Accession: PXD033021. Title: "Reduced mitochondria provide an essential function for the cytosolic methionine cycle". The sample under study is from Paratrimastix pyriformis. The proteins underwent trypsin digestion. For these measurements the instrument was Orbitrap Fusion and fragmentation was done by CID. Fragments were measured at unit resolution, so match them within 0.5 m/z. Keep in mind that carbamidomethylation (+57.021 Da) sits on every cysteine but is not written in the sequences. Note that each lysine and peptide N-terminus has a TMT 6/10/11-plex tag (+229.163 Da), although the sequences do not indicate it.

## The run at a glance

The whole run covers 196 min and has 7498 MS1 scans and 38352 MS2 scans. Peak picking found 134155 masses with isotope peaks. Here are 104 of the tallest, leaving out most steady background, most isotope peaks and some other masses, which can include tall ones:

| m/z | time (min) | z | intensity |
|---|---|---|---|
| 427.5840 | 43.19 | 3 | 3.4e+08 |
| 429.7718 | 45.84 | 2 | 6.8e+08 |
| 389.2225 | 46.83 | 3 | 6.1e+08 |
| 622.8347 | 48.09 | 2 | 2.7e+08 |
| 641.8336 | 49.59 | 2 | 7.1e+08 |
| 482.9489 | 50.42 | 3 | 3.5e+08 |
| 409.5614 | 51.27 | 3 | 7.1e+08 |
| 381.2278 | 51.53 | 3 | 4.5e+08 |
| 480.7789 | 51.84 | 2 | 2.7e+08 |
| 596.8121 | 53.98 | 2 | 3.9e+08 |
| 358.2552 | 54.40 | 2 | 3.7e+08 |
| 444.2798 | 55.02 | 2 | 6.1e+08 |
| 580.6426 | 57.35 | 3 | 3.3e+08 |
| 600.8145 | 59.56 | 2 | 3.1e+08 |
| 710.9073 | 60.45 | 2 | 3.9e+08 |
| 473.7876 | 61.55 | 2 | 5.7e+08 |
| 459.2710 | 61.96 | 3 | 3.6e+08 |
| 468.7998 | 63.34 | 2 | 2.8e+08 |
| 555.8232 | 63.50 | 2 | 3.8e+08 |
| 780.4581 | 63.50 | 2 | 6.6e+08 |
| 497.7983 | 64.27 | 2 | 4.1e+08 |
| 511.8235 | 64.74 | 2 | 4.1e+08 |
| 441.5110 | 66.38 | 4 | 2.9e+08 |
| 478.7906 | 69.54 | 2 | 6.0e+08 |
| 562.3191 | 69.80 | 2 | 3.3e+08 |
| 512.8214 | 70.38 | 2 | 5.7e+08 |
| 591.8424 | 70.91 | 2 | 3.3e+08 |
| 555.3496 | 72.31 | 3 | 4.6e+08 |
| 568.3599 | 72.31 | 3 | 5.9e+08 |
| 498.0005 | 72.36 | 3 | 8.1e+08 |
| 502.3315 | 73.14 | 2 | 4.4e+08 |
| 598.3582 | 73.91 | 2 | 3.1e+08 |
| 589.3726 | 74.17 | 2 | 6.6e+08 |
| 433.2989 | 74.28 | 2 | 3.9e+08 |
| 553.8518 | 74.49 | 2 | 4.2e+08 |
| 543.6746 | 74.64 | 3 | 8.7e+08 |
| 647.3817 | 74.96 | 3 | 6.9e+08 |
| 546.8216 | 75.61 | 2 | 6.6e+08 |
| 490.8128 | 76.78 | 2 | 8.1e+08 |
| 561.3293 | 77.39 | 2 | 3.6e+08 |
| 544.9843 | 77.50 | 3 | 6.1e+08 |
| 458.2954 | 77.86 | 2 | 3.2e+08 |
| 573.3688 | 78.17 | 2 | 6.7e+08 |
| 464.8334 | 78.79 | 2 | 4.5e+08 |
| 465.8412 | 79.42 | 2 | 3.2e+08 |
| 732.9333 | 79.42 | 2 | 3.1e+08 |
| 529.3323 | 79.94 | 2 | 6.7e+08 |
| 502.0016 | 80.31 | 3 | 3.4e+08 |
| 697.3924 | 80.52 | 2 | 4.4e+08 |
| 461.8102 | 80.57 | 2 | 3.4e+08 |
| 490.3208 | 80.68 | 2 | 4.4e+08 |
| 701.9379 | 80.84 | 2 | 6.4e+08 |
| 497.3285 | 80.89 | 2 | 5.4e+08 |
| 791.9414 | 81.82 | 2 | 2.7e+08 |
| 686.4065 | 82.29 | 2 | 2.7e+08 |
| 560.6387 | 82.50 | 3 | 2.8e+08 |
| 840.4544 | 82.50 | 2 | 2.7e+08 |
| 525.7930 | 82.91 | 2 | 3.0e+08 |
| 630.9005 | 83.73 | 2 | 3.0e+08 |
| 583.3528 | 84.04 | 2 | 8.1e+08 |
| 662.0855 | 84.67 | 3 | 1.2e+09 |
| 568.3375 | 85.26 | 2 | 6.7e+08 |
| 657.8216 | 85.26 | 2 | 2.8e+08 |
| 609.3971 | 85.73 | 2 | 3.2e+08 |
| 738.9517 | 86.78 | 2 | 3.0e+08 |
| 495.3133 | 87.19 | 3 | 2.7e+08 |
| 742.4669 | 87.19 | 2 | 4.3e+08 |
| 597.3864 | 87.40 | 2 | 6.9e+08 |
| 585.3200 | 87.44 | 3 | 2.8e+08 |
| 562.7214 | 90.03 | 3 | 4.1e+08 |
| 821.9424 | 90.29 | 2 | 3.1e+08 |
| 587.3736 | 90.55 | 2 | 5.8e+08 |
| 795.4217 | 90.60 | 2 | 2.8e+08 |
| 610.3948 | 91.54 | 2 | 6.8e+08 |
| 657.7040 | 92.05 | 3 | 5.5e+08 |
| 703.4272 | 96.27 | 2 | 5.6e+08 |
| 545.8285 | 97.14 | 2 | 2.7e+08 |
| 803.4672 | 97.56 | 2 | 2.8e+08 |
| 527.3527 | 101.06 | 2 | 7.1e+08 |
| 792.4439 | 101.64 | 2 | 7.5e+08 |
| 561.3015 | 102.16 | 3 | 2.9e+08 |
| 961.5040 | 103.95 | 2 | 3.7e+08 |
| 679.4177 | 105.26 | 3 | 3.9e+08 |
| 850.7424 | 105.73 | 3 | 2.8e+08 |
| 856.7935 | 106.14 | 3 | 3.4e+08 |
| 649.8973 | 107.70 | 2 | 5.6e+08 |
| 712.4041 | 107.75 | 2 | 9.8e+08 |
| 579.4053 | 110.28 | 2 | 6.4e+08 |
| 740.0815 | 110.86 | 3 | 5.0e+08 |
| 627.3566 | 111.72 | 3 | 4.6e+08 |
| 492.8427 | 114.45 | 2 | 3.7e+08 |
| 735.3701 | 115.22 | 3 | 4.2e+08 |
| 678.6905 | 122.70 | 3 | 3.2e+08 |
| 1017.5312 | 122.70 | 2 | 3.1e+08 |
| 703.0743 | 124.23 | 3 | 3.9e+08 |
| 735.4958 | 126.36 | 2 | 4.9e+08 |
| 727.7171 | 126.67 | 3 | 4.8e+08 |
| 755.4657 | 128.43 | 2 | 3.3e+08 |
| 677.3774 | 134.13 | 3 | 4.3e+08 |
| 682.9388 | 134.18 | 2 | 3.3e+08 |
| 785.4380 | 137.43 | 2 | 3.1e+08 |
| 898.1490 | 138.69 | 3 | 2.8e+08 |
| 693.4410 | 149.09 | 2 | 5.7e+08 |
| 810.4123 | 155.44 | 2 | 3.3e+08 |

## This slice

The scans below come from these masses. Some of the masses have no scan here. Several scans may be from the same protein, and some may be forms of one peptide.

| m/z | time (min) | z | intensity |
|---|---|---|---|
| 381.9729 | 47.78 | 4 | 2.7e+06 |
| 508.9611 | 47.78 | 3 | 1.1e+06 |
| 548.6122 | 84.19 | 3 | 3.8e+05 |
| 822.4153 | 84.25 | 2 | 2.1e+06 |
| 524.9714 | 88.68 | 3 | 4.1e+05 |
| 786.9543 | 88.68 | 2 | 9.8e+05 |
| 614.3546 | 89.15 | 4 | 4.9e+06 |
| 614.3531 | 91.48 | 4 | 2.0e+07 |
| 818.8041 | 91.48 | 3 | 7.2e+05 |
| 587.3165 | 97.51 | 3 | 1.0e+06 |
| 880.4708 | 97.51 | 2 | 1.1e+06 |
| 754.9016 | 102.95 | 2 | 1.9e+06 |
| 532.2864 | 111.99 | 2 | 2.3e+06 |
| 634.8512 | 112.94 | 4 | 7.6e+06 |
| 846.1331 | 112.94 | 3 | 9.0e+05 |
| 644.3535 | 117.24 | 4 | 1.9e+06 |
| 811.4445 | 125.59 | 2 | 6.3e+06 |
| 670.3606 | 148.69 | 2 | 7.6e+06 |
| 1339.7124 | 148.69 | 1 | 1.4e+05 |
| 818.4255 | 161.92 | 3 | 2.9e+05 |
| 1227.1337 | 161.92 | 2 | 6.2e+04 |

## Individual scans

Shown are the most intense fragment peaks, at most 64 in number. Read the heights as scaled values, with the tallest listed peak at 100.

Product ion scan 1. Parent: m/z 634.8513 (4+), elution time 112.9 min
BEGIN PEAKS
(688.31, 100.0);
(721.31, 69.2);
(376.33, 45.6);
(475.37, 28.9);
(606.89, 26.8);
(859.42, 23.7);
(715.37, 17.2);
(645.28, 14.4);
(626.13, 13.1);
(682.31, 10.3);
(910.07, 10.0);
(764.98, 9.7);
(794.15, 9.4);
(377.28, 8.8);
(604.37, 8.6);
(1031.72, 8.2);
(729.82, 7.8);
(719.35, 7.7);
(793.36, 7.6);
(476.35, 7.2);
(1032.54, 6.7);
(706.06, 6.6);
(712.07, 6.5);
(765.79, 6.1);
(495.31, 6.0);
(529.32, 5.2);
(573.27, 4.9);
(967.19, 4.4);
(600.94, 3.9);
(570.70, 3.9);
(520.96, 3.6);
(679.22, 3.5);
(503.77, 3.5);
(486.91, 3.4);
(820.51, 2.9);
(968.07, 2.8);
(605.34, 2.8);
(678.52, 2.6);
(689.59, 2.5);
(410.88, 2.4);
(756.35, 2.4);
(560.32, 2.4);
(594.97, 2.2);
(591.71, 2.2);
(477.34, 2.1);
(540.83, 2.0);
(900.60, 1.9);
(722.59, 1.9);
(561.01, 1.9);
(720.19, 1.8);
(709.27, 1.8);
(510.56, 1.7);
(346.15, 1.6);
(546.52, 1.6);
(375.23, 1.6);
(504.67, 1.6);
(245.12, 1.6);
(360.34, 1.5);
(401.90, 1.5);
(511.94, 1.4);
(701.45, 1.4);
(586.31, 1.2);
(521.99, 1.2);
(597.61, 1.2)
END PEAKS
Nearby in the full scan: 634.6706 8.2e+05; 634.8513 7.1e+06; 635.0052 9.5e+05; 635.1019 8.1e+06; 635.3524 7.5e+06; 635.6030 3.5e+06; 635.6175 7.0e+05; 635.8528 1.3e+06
Fragment assignments:
y1	376.33
y5++	410.88
y2	475.37
b7++	560.32
y3	604.37
y3 M+1	605.34
b13+++	606.89
b14+++	645.28
b15+++	688.31
b9++	715.37
y4	719.35
y4 M+1	720.19
b16+++	721.31
b10++	764.98
b11++	793.36
y5	820.51
b12++	859.42
b14++	967.19
b15++	1031.72
ID: CILHLRPYFVGMTDEVK
Confidence in the match: high, 99%
Protein: Uncharacterized protein (PAPYR_6440, A0ABQ8UF94)

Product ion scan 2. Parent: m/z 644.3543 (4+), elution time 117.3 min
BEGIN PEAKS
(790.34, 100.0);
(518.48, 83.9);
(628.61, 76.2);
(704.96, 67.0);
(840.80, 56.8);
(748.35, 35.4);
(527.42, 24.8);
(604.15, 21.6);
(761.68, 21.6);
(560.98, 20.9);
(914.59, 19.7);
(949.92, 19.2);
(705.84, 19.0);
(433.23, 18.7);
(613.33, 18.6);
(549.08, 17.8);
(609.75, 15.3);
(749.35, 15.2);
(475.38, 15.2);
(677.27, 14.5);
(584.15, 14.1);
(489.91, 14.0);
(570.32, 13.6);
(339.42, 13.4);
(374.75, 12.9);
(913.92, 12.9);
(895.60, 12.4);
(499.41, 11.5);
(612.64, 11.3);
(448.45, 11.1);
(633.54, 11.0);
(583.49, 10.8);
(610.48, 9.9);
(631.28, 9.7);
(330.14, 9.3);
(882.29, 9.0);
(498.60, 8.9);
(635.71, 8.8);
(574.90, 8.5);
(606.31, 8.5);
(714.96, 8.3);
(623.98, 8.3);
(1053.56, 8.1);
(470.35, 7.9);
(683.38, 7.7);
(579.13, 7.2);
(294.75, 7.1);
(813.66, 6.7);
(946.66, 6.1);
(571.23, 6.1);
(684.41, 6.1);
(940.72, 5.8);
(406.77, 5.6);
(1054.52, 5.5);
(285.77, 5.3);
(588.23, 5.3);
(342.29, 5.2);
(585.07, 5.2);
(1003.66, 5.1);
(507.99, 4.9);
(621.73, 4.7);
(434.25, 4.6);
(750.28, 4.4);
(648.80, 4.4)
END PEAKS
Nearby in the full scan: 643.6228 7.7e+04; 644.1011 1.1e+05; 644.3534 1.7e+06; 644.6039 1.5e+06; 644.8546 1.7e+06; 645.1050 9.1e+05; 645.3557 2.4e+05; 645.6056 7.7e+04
Fragment assignments:
y3++	285.77
y4++	342.29
y5++	406.77
y2	433.23
y2 M+1	434.25
y6++	475.38
y3	570.32
y3 M+1	571.23
b10-H2O++	574.90
b4-H2O	588.23
b4	606.31
b11-H2O++	631.28
y15+++	633.54
b5	677.27
y4	683.38
y10++	704.96
b18+++	714.96
b6	748.35
b6 M+1	749.35
y11++	761.68
y12++	790.34
y13++	840.80
y14++	913.92
b16++	946.66
b9	1053.56
b9 M+1	1054.52
ID: GAM[+15.9949]TAAFTGLLAQFHELHGK
Confidence in the match: high, 99%
Protein: Uncharacterized protein (PAPYR_6440, A0ABQ8UF94)

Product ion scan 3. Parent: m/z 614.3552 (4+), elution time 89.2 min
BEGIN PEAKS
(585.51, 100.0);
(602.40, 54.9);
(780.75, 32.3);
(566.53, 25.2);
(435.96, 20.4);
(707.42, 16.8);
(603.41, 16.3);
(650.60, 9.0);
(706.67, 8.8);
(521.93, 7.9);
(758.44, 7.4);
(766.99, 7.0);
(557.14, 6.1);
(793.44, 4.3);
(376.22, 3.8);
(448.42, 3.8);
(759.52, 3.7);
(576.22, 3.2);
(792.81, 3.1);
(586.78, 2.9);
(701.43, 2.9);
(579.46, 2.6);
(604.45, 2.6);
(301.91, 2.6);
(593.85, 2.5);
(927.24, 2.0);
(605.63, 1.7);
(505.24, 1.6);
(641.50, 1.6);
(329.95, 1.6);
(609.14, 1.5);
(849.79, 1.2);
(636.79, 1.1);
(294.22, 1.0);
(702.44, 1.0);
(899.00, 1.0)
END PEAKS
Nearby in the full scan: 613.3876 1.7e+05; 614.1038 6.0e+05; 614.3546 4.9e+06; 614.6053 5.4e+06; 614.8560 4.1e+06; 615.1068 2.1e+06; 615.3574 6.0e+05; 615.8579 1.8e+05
Fragment assignments:
y3++	301.91
y1	376.22
b4++	435.96
y6++	448.42
b12+++	566.53
y3	602.40
y3 M+1	603.41
b9++	650.60
y4	701.43
y4 M+1	702.44
y11++ or b10++	706.67
y5	758.44
y5 M+1	759.52
b11++	780.75
y13++	792.81
b14++	927.24
ID: AKPN[+0.9840]GDGSILFHGVPEK
Confidence in the match: fairly high, 85%
Next best: anything else, very low, 15%
Protein: Uncharacterized protein (PAPYR_6440, A0ABQ8UF94)

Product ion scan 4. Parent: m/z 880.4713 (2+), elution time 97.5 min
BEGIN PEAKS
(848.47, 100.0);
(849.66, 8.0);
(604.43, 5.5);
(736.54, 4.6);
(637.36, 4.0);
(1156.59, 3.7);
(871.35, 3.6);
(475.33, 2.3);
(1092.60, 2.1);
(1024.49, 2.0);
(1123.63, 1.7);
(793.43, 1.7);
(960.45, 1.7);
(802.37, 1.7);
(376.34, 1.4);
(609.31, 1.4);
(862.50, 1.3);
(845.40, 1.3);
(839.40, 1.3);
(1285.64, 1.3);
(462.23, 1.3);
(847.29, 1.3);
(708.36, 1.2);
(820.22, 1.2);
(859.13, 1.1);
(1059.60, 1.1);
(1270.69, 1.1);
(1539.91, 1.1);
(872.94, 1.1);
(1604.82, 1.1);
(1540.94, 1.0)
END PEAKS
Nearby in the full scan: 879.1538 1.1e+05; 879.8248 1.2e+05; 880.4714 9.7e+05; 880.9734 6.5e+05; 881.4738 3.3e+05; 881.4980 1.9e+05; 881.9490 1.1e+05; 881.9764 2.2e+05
Against scan 1, the neutral mass is about 776.45 Da lighter. Recurring here: scan 1's y1, y2 and y3.
Fragment assignments:
y1	376.34
y2	475.33
y3	604.43
b3	637.36
b4	736.54
b5	793.43
p-H2O++	871.35
b8	1156.59
b9	1285.64
ID: PYFVGM[+15.9949]TDEVK
Confidence in the match: high, 99%
Protein: Uncharacterized protein (PAPYR_6440, A0ABQ8UF94)

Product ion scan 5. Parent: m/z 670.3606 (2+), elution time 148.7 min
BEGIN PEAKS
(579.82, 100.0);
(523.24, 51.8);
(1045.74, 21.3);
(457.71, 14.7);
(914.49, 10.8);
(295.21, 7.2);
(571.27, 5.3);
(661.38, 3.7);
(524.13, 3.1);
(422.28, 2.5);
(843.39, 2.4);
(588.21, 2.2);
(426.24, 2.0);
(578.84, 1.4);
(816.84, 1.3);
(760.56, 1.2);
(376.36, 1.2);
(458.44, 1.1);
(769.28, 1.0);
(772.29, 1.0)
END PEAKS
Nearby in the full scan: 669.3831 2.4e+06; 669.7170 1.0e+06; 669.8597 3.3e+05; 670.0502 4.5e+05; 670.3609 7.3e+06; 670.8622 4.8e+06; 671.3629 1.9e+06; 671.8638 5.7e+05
Fragment assignments:
y2	295.21
y3	426.24
b3	571.27
p-H2O++	661.38
b6	843.39
b7	914.49
b8	1045.74
ID: DILSNAAMLY
Confidence in the match: high, 99%
Protein: Uncharacterized protein (PAPYR_6440, A0ABQ8UF94)

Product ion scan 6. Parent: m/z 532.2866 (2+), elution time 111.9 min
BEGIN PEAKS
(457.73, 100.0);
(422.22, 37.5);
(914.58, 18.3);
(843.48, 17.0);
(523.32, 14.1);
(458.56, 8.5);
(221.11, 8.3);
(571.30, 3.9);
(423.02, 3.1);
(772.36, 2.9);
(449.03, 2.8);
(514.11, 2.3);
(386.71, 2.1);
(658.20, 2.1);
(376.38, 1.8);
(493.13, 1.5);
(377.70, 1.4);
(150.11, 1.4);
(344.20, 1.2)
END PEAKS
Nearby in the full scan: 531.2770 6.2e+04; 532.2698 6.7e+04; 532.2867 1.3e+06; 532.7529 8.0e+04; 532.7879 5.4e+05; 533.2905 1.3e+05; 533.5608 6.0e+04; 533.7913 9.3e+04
Against scan 5, the neutral mass is about 276.15 Da lighter. The peaks in common include scan 5's b3, b6 and b7. Moved by the same mass: that scan's y3 to 150.11 (y1 here).
Fragment assignments:
y1	150.11
y2	221.11
p-H2O++	523.32
b3	571.30
b4	658.20
b5	772.36
b6	843.48
b7	914.58
ID: DILSNAAM
Confidence in the match: high, 99%
Protein: Uncharacterized protein (PAPYR_6440, A0ABQ8UF94)

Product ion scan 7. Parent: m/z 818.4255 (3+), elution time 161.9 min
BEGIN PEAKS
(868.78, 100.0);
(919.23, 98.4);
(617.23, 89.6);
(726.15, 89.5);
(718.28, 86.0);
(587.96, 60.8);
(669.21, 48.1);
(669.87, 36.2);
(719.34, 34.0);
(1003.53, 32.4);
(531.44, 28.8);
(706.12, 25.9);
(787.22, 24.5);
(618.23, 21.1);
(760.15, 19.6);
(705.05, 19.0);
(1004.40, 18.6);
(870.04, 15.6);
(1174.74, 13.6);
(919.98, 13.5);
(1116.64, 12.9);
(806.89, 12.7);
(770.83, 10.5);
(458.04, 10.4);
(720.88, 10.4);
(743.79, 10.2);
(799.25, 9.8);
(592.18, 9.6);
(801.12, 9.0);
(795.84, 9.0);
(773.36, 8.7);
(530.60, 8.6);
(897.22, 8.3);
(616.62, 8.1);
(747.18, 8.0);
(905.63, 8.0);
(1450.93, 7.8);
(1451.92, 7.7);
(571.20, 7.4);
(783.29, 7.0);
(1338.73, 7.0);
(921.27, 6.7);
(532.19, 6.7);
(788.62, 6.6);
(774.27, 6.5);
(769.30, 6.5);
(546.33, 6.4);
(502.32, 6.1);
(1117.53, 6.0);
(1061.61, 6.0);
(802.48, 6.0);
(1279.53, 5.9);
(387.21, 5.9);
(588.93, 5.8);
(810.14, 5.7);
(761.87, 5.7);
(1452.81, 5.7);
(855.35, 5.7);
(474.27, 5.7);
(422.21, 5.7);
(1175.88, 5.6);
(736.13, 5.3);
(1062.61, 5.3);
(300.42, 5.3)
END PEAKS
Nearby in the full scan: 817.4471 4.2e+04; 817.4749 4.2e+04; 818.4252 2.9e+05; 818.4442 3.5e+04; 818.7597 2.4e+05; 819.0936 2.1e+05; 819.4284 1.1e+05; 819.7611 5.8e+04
Fragment assignments:
b2 or b7++	458.04
b8++	531.44
b3	571.20
b9++	587.96
y5	617.23
y5 M+1	618.23
b10++	669.21
y6	718.28
y6 M+1	719.34
b11++	726.15
y12++	770.83
y7-H2O	799.25
b12-H2O++	810.14
b13++	868.78
b14++	919.23
y8	1003.53
y8 M+1	1004.40
b8	1061.61
y9	1116.64
y9 M+1	1117.53
b9	1174.74
b9 M+1	1175.88
y10	1279.53
b11	1450.93
b11 M+1	1451.92
ID: DILSNAAM[+15.9949]LYIWVTPEESR
Confidence in the match: high, 99%
Protein: Uncharacterized protein (PAPYR_6440, A0ABQ8UF94)

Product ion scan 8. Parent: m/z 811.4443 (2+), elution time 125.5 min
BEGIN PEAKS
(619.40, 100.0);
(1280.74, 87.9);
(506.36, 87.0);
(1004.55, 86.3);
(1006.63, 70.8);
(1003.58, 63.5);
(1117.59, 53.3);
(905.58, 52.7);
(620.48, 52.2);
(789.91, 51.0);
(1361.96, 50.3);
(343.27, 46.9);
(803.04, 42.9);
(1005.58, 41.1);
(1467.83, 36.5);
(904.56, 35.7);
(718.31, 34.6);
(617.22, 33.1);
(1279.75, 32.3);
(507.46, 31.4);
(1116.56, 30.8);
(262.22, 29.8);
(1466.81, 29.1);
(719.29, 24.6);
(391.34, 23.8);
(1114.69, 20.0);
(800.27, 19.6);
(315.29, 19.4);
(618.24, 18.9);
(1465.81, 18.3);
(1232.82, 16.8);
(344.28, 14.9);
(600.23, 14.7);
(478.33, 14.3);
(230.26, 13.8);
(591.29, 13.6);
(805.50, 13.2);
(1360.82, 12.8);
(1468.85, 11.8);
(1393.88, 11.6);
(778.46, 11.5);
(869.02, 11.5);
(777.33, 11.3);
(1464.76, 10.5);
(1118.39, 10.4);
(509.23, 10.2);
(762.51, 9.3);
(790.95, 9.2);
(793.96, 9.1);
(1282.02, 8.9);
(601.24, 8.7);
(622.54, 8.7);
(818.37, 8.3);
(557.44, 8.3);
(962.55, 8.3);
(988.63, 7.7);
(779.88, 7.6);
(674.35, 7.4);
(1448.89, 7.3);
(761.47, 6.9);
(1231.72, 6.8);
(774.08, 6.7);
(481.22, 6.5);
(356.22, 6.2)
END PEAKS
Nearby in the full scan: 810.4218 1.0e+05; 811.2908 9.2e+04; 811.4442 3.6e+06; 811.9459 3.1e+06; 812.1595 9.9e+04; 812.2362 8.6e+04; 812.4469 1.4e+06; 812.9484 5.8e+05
Compared with scan 7, the neutral mass is about 831.38 Da lighter. The peaks in common include that scan's y5, y6, y8, y9 and y10. Shifted by that mass: that scan's b9 to 343.27 (b1 here), b11 to 619.40 (b3 here).
Fragment assignments:
y2	262.22
a1	315.29
b1	343.27
y3	391.34
a2	478.33
b2	506.36
b2 M+1	507.46
a3	591.29
y5-NH3	600.23
y5	617.22
b3	619.40
b3 M+1	620.48
y6	718.31
b4	805.50
b5	904.56
b6-NH3	988.63
y8	1003.58
y9	1116.56
b8	1231.72
y10	1279.75
b9	1360.82
ID: LYIWVTPEESR
Confidence in the match: high, 99%
Protein: Uncharacterized protein (PAPYR_6440, A0ABQ8UF94)

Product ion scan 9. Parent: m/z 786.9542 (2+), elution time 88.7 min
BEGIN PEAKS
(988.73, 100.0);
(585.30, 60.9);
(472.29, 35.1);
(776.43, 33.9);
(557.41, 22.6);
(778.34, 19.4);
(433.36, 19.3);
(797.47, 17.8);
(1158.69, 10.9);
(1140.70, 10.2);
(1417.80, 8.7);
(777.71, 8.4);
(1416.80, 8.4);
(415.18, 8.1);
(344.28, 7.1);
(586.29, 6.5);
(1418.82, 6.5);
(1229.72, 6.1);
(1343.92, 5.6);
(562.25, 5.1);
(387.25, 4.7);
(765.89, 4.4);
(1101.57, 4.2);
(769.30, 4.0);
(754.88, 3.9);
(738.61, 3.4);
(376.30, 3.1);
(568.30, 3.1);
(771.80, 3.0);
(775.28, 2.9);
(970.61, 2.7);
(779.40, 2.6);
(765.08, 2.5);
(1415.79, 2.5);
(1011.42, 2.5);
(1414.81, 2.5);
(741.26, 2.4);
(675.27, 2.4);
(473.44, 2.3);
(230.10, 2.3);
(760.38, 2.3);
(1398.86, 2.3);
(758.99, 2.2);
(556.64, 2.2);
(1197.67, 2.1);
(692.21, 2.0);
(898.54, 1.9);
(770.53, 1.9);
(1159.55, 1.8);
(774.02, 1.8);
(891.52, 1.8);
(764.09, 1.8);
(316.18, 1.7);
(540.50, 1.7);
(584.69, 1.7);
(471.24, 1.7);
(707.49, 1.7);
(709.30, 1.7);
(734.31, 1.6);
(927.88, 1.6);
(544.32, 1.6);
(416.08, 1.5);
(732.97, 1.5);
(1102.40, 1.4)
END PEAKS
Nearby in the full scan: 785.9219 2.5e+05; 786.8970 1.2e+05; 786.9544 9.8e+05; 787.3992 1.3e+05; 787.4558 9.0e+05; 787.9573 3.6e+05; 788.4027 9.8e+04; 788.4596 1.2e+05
Fragment assignments:
b1	344.28
y1	376.30
a2	387.25
b2	415.18
b2 M+1	416.08
y2	433.36
b3	472.29
b3 M+1	473.44
a4	557.41
y3	562.25
b4-NH3	568.30
b4	585.30
b4 M+1	586.29
y4	675.27
y5	776.43
p-H2O++	777.71
b6	797.47
b7	898.54
y7-H2O	970.61
y7	988.73
b8	1011.42
y8	1101.57
y8 M+1	1102.40
b9	1140.70
y9	1158.69
y9 M+1	1159.55
b10	1197.67
y10	1229.72
ID: NAGIPDTLEGK
Confidence in the match: high, 99%
Protein: Uncharacterized protein (PAPYR_6440, A0ABQ8UF94)

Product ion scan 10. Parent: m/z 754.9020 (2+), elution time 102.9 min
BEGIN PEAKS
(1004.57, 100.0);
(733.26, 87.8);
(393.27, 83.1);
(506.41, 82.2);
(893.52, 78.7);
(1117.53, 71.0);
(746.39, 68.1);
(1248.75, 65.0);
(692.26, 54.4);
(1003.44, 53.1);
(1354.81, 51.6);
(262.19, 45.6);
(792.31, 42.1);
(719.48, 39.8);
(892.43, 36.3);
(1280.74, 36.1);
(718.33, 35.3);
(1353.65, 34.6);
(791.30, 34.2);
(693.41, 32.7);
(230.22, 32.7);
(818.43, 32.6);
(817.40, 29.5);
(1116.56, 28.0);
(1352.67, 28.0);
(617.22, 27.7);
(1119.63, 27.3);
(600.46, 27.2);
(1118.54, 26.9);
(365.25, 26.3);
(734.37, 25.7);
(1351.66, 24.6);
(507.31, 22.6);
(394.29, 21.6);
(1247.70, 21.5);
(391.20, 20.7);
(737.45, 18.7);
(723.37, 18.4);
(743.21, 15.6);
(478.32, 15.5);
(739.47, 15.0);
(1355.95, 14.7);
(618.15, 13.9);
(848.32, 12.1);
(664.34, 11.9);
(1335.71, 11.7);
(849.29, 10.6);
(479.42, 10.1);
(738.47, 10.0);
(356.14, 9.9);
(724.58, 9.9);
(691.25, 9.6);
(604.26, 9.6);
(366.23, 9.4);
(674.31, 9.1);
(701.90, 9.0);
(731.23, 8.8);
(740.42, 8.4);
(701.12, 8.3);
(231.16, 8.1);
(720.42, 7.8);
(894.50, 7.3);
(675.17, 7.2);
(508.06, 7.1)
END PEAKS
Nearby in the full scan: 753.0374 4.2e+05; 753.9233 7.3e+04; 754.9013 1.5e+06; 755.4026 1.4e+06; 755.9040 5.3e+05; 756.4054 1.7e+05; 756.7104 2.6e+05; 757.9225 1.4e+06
Relative to scan 8, the neutral mass is about 113.08 Da lighter. Shared peaks include scan 8's y2, y3, y5, y6, y8 and y9. Moved by the same mass: that scan's b2 to 393.27 (b1 here), b3 to 506.41 (b2 here), b4 to 692.26 (b3 here), b9 to 1247.70 (b8 here).
Fragment assignments:
y2	262.19
a1	365.25
y3	391.20
b1	393.27
b1 M+1	394.29
a2	478.32
b2	506.41
b2 M+1	507.31
y5	617.22
y5 M+1	618.15
a3	664.34
b3-H2O	674.31
b3	692.26
y6	718.33
y7	817.40
b5	892.43
y8	1003.44
y9	1116.56
b8	1247.70
ID: YIWVTPEESR
Confidence in the match: high, 99%
Protein: Uncharacterized protein (PAPYR_6440, A0ABQ8UF94)

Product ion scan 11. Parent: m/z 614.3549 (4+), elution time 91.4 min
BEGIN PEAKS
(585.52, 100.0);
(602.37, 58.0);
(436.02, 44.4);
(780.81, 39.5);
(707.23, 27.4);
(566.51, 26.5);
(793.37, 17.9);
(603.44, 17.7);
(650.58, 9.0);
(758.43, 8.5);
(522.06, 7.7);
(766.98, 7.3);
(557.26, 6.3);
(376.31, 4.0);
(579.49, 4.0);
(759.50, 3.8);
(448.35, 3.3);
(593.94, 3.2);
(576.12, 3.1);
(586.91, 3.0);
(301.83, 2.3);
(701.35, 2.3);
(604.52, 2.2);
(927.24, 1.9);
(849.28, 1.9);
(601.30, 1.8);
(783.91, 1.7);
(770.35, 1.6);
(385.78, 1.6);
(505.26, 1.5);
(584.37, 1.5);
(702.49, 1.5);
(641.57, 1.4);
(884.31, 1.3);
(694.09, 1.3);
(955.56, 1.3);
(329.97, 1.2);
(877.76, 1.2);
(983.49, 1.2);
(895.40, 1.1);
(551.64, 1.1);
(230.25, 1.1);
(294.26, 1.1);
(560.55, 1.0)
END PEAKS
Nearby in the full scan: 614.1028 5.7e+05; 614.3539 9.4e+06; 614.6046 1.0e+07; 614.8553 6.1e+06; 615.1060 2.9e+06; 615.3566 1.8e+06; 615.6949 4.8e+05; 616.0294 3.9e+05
The same precursor as scan 3, but 2 min later. The peaks in common include that scan's b11++, b12+++, y1, y3, y3++, y4, y5 and y6++.
Fragment assignments:
y3++	301.83
y1	376.31
b4++	436.02
y6++	448.35
b12+++	566.51
y3	602.37
y3 M+1	603.44
b9++	650.58
y4	701.35
b10++ or y11++	707.23
y5	758.43
y5 M+1	759.50
b11++	780.81
y13++	793.37
ID: AKPN[+0.9840]GDGSILFHGVPEK
Confidence in the match: fairly high, 90%
Protein: Uncharacterized protein (PAPYR_6440, A0ABQ8UF94)

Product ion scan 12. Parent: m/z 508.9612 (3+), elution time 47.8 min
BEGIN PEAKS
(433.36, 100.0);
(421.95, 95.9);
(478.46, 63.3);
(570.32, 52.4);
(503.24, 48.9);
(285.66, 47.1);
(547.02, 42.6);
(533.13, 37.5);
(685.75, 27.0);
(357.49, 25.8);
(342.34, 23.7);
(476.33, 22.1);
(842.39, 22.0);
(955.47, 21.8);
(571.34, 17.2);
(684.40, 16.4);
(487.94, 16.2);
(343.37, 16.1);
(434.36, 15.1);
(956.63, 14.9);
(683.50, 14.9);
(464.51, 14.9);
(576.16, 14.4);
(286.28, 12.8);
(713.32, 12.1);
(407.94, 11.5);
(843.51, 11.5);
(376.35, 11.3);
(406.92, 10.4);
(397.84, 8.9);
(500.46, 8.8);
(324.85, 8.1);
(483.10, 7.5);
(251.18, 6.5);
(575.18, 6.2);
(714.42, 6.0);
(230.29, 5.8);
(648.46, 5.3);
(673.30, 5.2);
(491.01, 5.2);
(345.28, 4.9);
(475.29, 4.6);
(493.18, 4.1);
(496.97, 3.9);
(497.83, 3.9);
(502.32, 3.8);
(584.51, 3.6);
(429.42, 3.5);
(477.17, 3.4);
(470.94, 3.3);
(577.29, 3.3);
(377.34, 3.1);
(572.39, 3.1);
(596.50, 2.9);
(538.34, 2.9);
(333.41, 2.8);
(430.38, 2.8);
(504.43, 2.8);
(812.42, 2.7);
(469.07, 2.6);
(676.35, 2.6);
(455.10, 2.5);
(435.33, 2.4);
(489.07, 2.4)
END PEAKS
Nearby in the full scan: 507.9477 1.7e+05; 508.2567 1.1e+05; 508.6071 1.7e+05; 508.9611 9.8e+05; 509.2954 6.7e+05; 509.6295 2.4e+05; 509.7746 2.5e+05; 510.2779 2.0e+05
Relative to scan 2, this peptide measures about 1049.53 Da lighter. The peaks in common include that scan's y2, y3, y3++, y4, y4++, y5++ and y6++. Moved by the same mass, divided by the ion's charge: scan 2's b16++ to 421.95 (b5++ here).
Fragment assignments:
y3++	285.66
y4++	342.34
b4++	357.49
y1	376.35
y1 M+1	377.34
y5-H2O++	397.84
y5++	406.92
b5++	421.95
y2	433.36
y2 M+1	434.36
y6++	475.29
b6++	478.46
p-H2O+++	503.24
b7++	547.02
y3	570.32
y3 M+1	571.34
b8++	575.18
b3	576.16
b3 M+1	577.29
y4	683.50
b4	713.32
b4 M+1	714.42
y5	812.42
b5	842.39
b5 M+1	843.51
b6	955.47
b6 M+1	956.63
ID: AQFHELHGK
Confidence in the match: high, 99%
Protein: Uncharacterized protein (PAPYR_6440, A0ABQ8UF94)

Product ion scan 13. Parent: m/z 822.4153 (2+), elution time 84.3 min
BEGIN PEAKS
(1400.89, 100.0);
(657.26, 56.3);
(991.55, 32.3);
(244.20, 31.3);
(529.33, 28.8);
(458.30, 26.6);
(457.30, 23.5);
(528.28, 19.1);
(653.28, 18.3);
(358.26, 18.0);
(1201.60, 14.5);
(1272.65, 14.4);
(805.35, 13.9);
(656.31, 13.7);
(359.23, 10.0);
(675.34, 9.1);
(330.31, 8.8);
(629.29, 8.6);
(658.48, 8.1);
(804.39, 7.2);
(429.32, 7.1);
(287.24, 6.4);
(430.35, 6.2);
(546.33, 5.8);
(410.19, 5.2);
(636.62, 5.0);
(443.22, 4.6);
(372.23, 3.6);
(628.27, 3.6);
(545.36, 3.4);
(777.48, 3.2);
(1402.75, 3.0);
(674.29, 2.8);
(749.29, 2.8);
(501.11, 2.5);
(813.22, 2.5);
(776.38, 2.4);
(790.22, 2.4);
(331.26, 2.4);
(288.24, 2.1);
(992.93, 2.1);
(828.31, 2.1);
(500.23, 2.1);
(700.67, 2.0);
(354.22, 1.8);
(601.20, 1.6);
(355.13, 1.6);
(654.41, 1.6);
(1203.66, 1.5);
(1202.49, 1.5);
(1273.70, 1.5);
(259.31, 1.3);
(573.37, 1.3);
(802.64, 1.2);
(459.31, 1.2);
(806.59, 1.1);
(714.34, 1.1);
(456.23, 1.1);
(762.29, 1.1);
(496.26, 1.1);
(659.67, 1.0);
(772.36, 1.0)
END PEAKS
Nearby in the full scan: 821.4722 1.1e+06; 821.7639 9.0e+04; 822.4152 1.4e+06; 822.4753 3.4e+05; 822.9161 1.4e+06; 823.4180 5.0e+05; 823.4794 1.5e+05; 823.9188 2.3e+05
Fragment assignments:
y2	244.20
b1	287.24
y3-H2O	354.22
y3	372.23
y4	443.22
y6	653.28
y6 M+1	654.41
b7	828.31
b8	991.55
b10	1201.60
b10 M+1	1202.49
b11	1272.65
b11 M+1	1273.70
b12	1400.89
ID: GGPEGSNYPIAQPQ
Confidence in the match: high, 99%
Protein: Uncharacterized protein (PAPYR_6440, A0ABQ8UF94)

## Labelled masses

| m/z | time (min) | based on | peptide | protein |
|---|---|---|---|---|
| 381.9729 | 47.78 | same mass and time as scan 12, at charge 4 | AQFHELHGK | Uncharacterized protein (A0ABQ8UF94) |
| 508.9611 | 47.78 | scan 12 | AQFHELHGK | Uncharacterized protein (A0ABQ8UF94) |
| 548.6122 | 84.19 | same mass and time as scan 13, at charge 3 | GGPEGSNYPIAQPQ | Uncharacterized protein (A0ABQ8UF94) |
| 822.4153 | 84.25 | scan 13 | GGPEGSNYPIAQPQ | Uncharacterized protein (A0ABQ8UF94) |
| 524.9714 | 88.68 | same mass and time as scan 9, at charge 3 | NAGIPDTLEGK | Uncharacterized protein (A0ABQ8UF94) |
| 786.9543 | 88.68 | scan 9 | NAGIPDTLEGK | Uncharacterized protein (A0ABQ8UF94) |
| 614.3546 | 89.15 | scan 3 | AKPN[+0.9840]GDGSILFHGVPEK | Uncharacterized protein (A0ABQ8UF94) |
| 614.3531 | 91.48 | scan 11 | AKPN[+0.9840]GDGSILFHGVPEK | Uncharacterized protein (A0ABQ8UF94) |
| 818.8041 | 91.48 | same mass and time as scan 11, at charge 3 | AKPN[+0.9840]GDGSILFHGVPEK | Uncharacterized protein (A0ABQ8UF94) |
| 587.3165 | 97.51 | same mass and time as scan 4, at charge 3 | PYFVGM[+15.9949]TDEVK | Uncharacterized protein (A0ABQ8UF94) |
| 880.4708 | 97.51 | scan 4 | PYFVGM[+15.9949]TDEVK | Uncharacterized protein (A0ABQ8UF94) |
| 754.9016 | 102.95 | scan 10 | YIWVTPEESR | Uncharacterized protein (A0ABQ8UF94) |
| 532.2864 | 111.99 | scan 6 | DILSNAAM | Uncharacterized protein (A0ABQ8UF94) |
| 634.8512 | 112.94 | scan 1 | CILHLRPYFVGMTDEVK | Uncharacterized protein (A0ABQ8UF94) |
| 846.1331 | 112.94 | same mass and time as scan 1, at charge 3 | CILHLRPYFVGMTDEVK | Uncharacterized protein (A0ABQ8UF94) |
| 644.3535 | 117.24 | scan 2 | GAM[+15.9949]TAAFTGLLAQFHELHGK | Uncharacterized protein (A0ABQ8UF94) |
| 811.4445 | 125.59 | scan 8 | LYIWVTPEESR | Uncharacterized protein (A0ABQ8UF94) |
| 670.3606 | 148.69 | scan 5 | DILSNAAMLY | Uncharacterized protein (A0ABQ8UF94) |
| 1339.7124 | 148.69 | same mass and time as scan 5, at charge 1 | DILSNAAMLY | Uncharacterized protein (A0ABQ8UF94) |
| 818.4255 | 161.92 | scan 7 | DILSNAAM[+15.9949]LYIWVTPEESR | Uncharacterized protein (A0ABQ8UF94) |
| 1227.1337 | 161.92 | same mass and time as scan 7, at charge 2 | DILSNAAM[+15.9949]LYIWVTPEESR | Uncharacterized protein (A0ABQ8UF94) |

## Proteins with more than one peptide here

- Scans 1, 2, 3, 4, 5, 6, 7, 8, 9, 10, 11, 12 and 13: 12 peptides of Uncharacterized protein (PAPYR_6440, A0ABQ8UF94). These scans cover residues 124-140, 159-169, 178-191, 203-221, 228-244 and 312-331 of its 332 residues.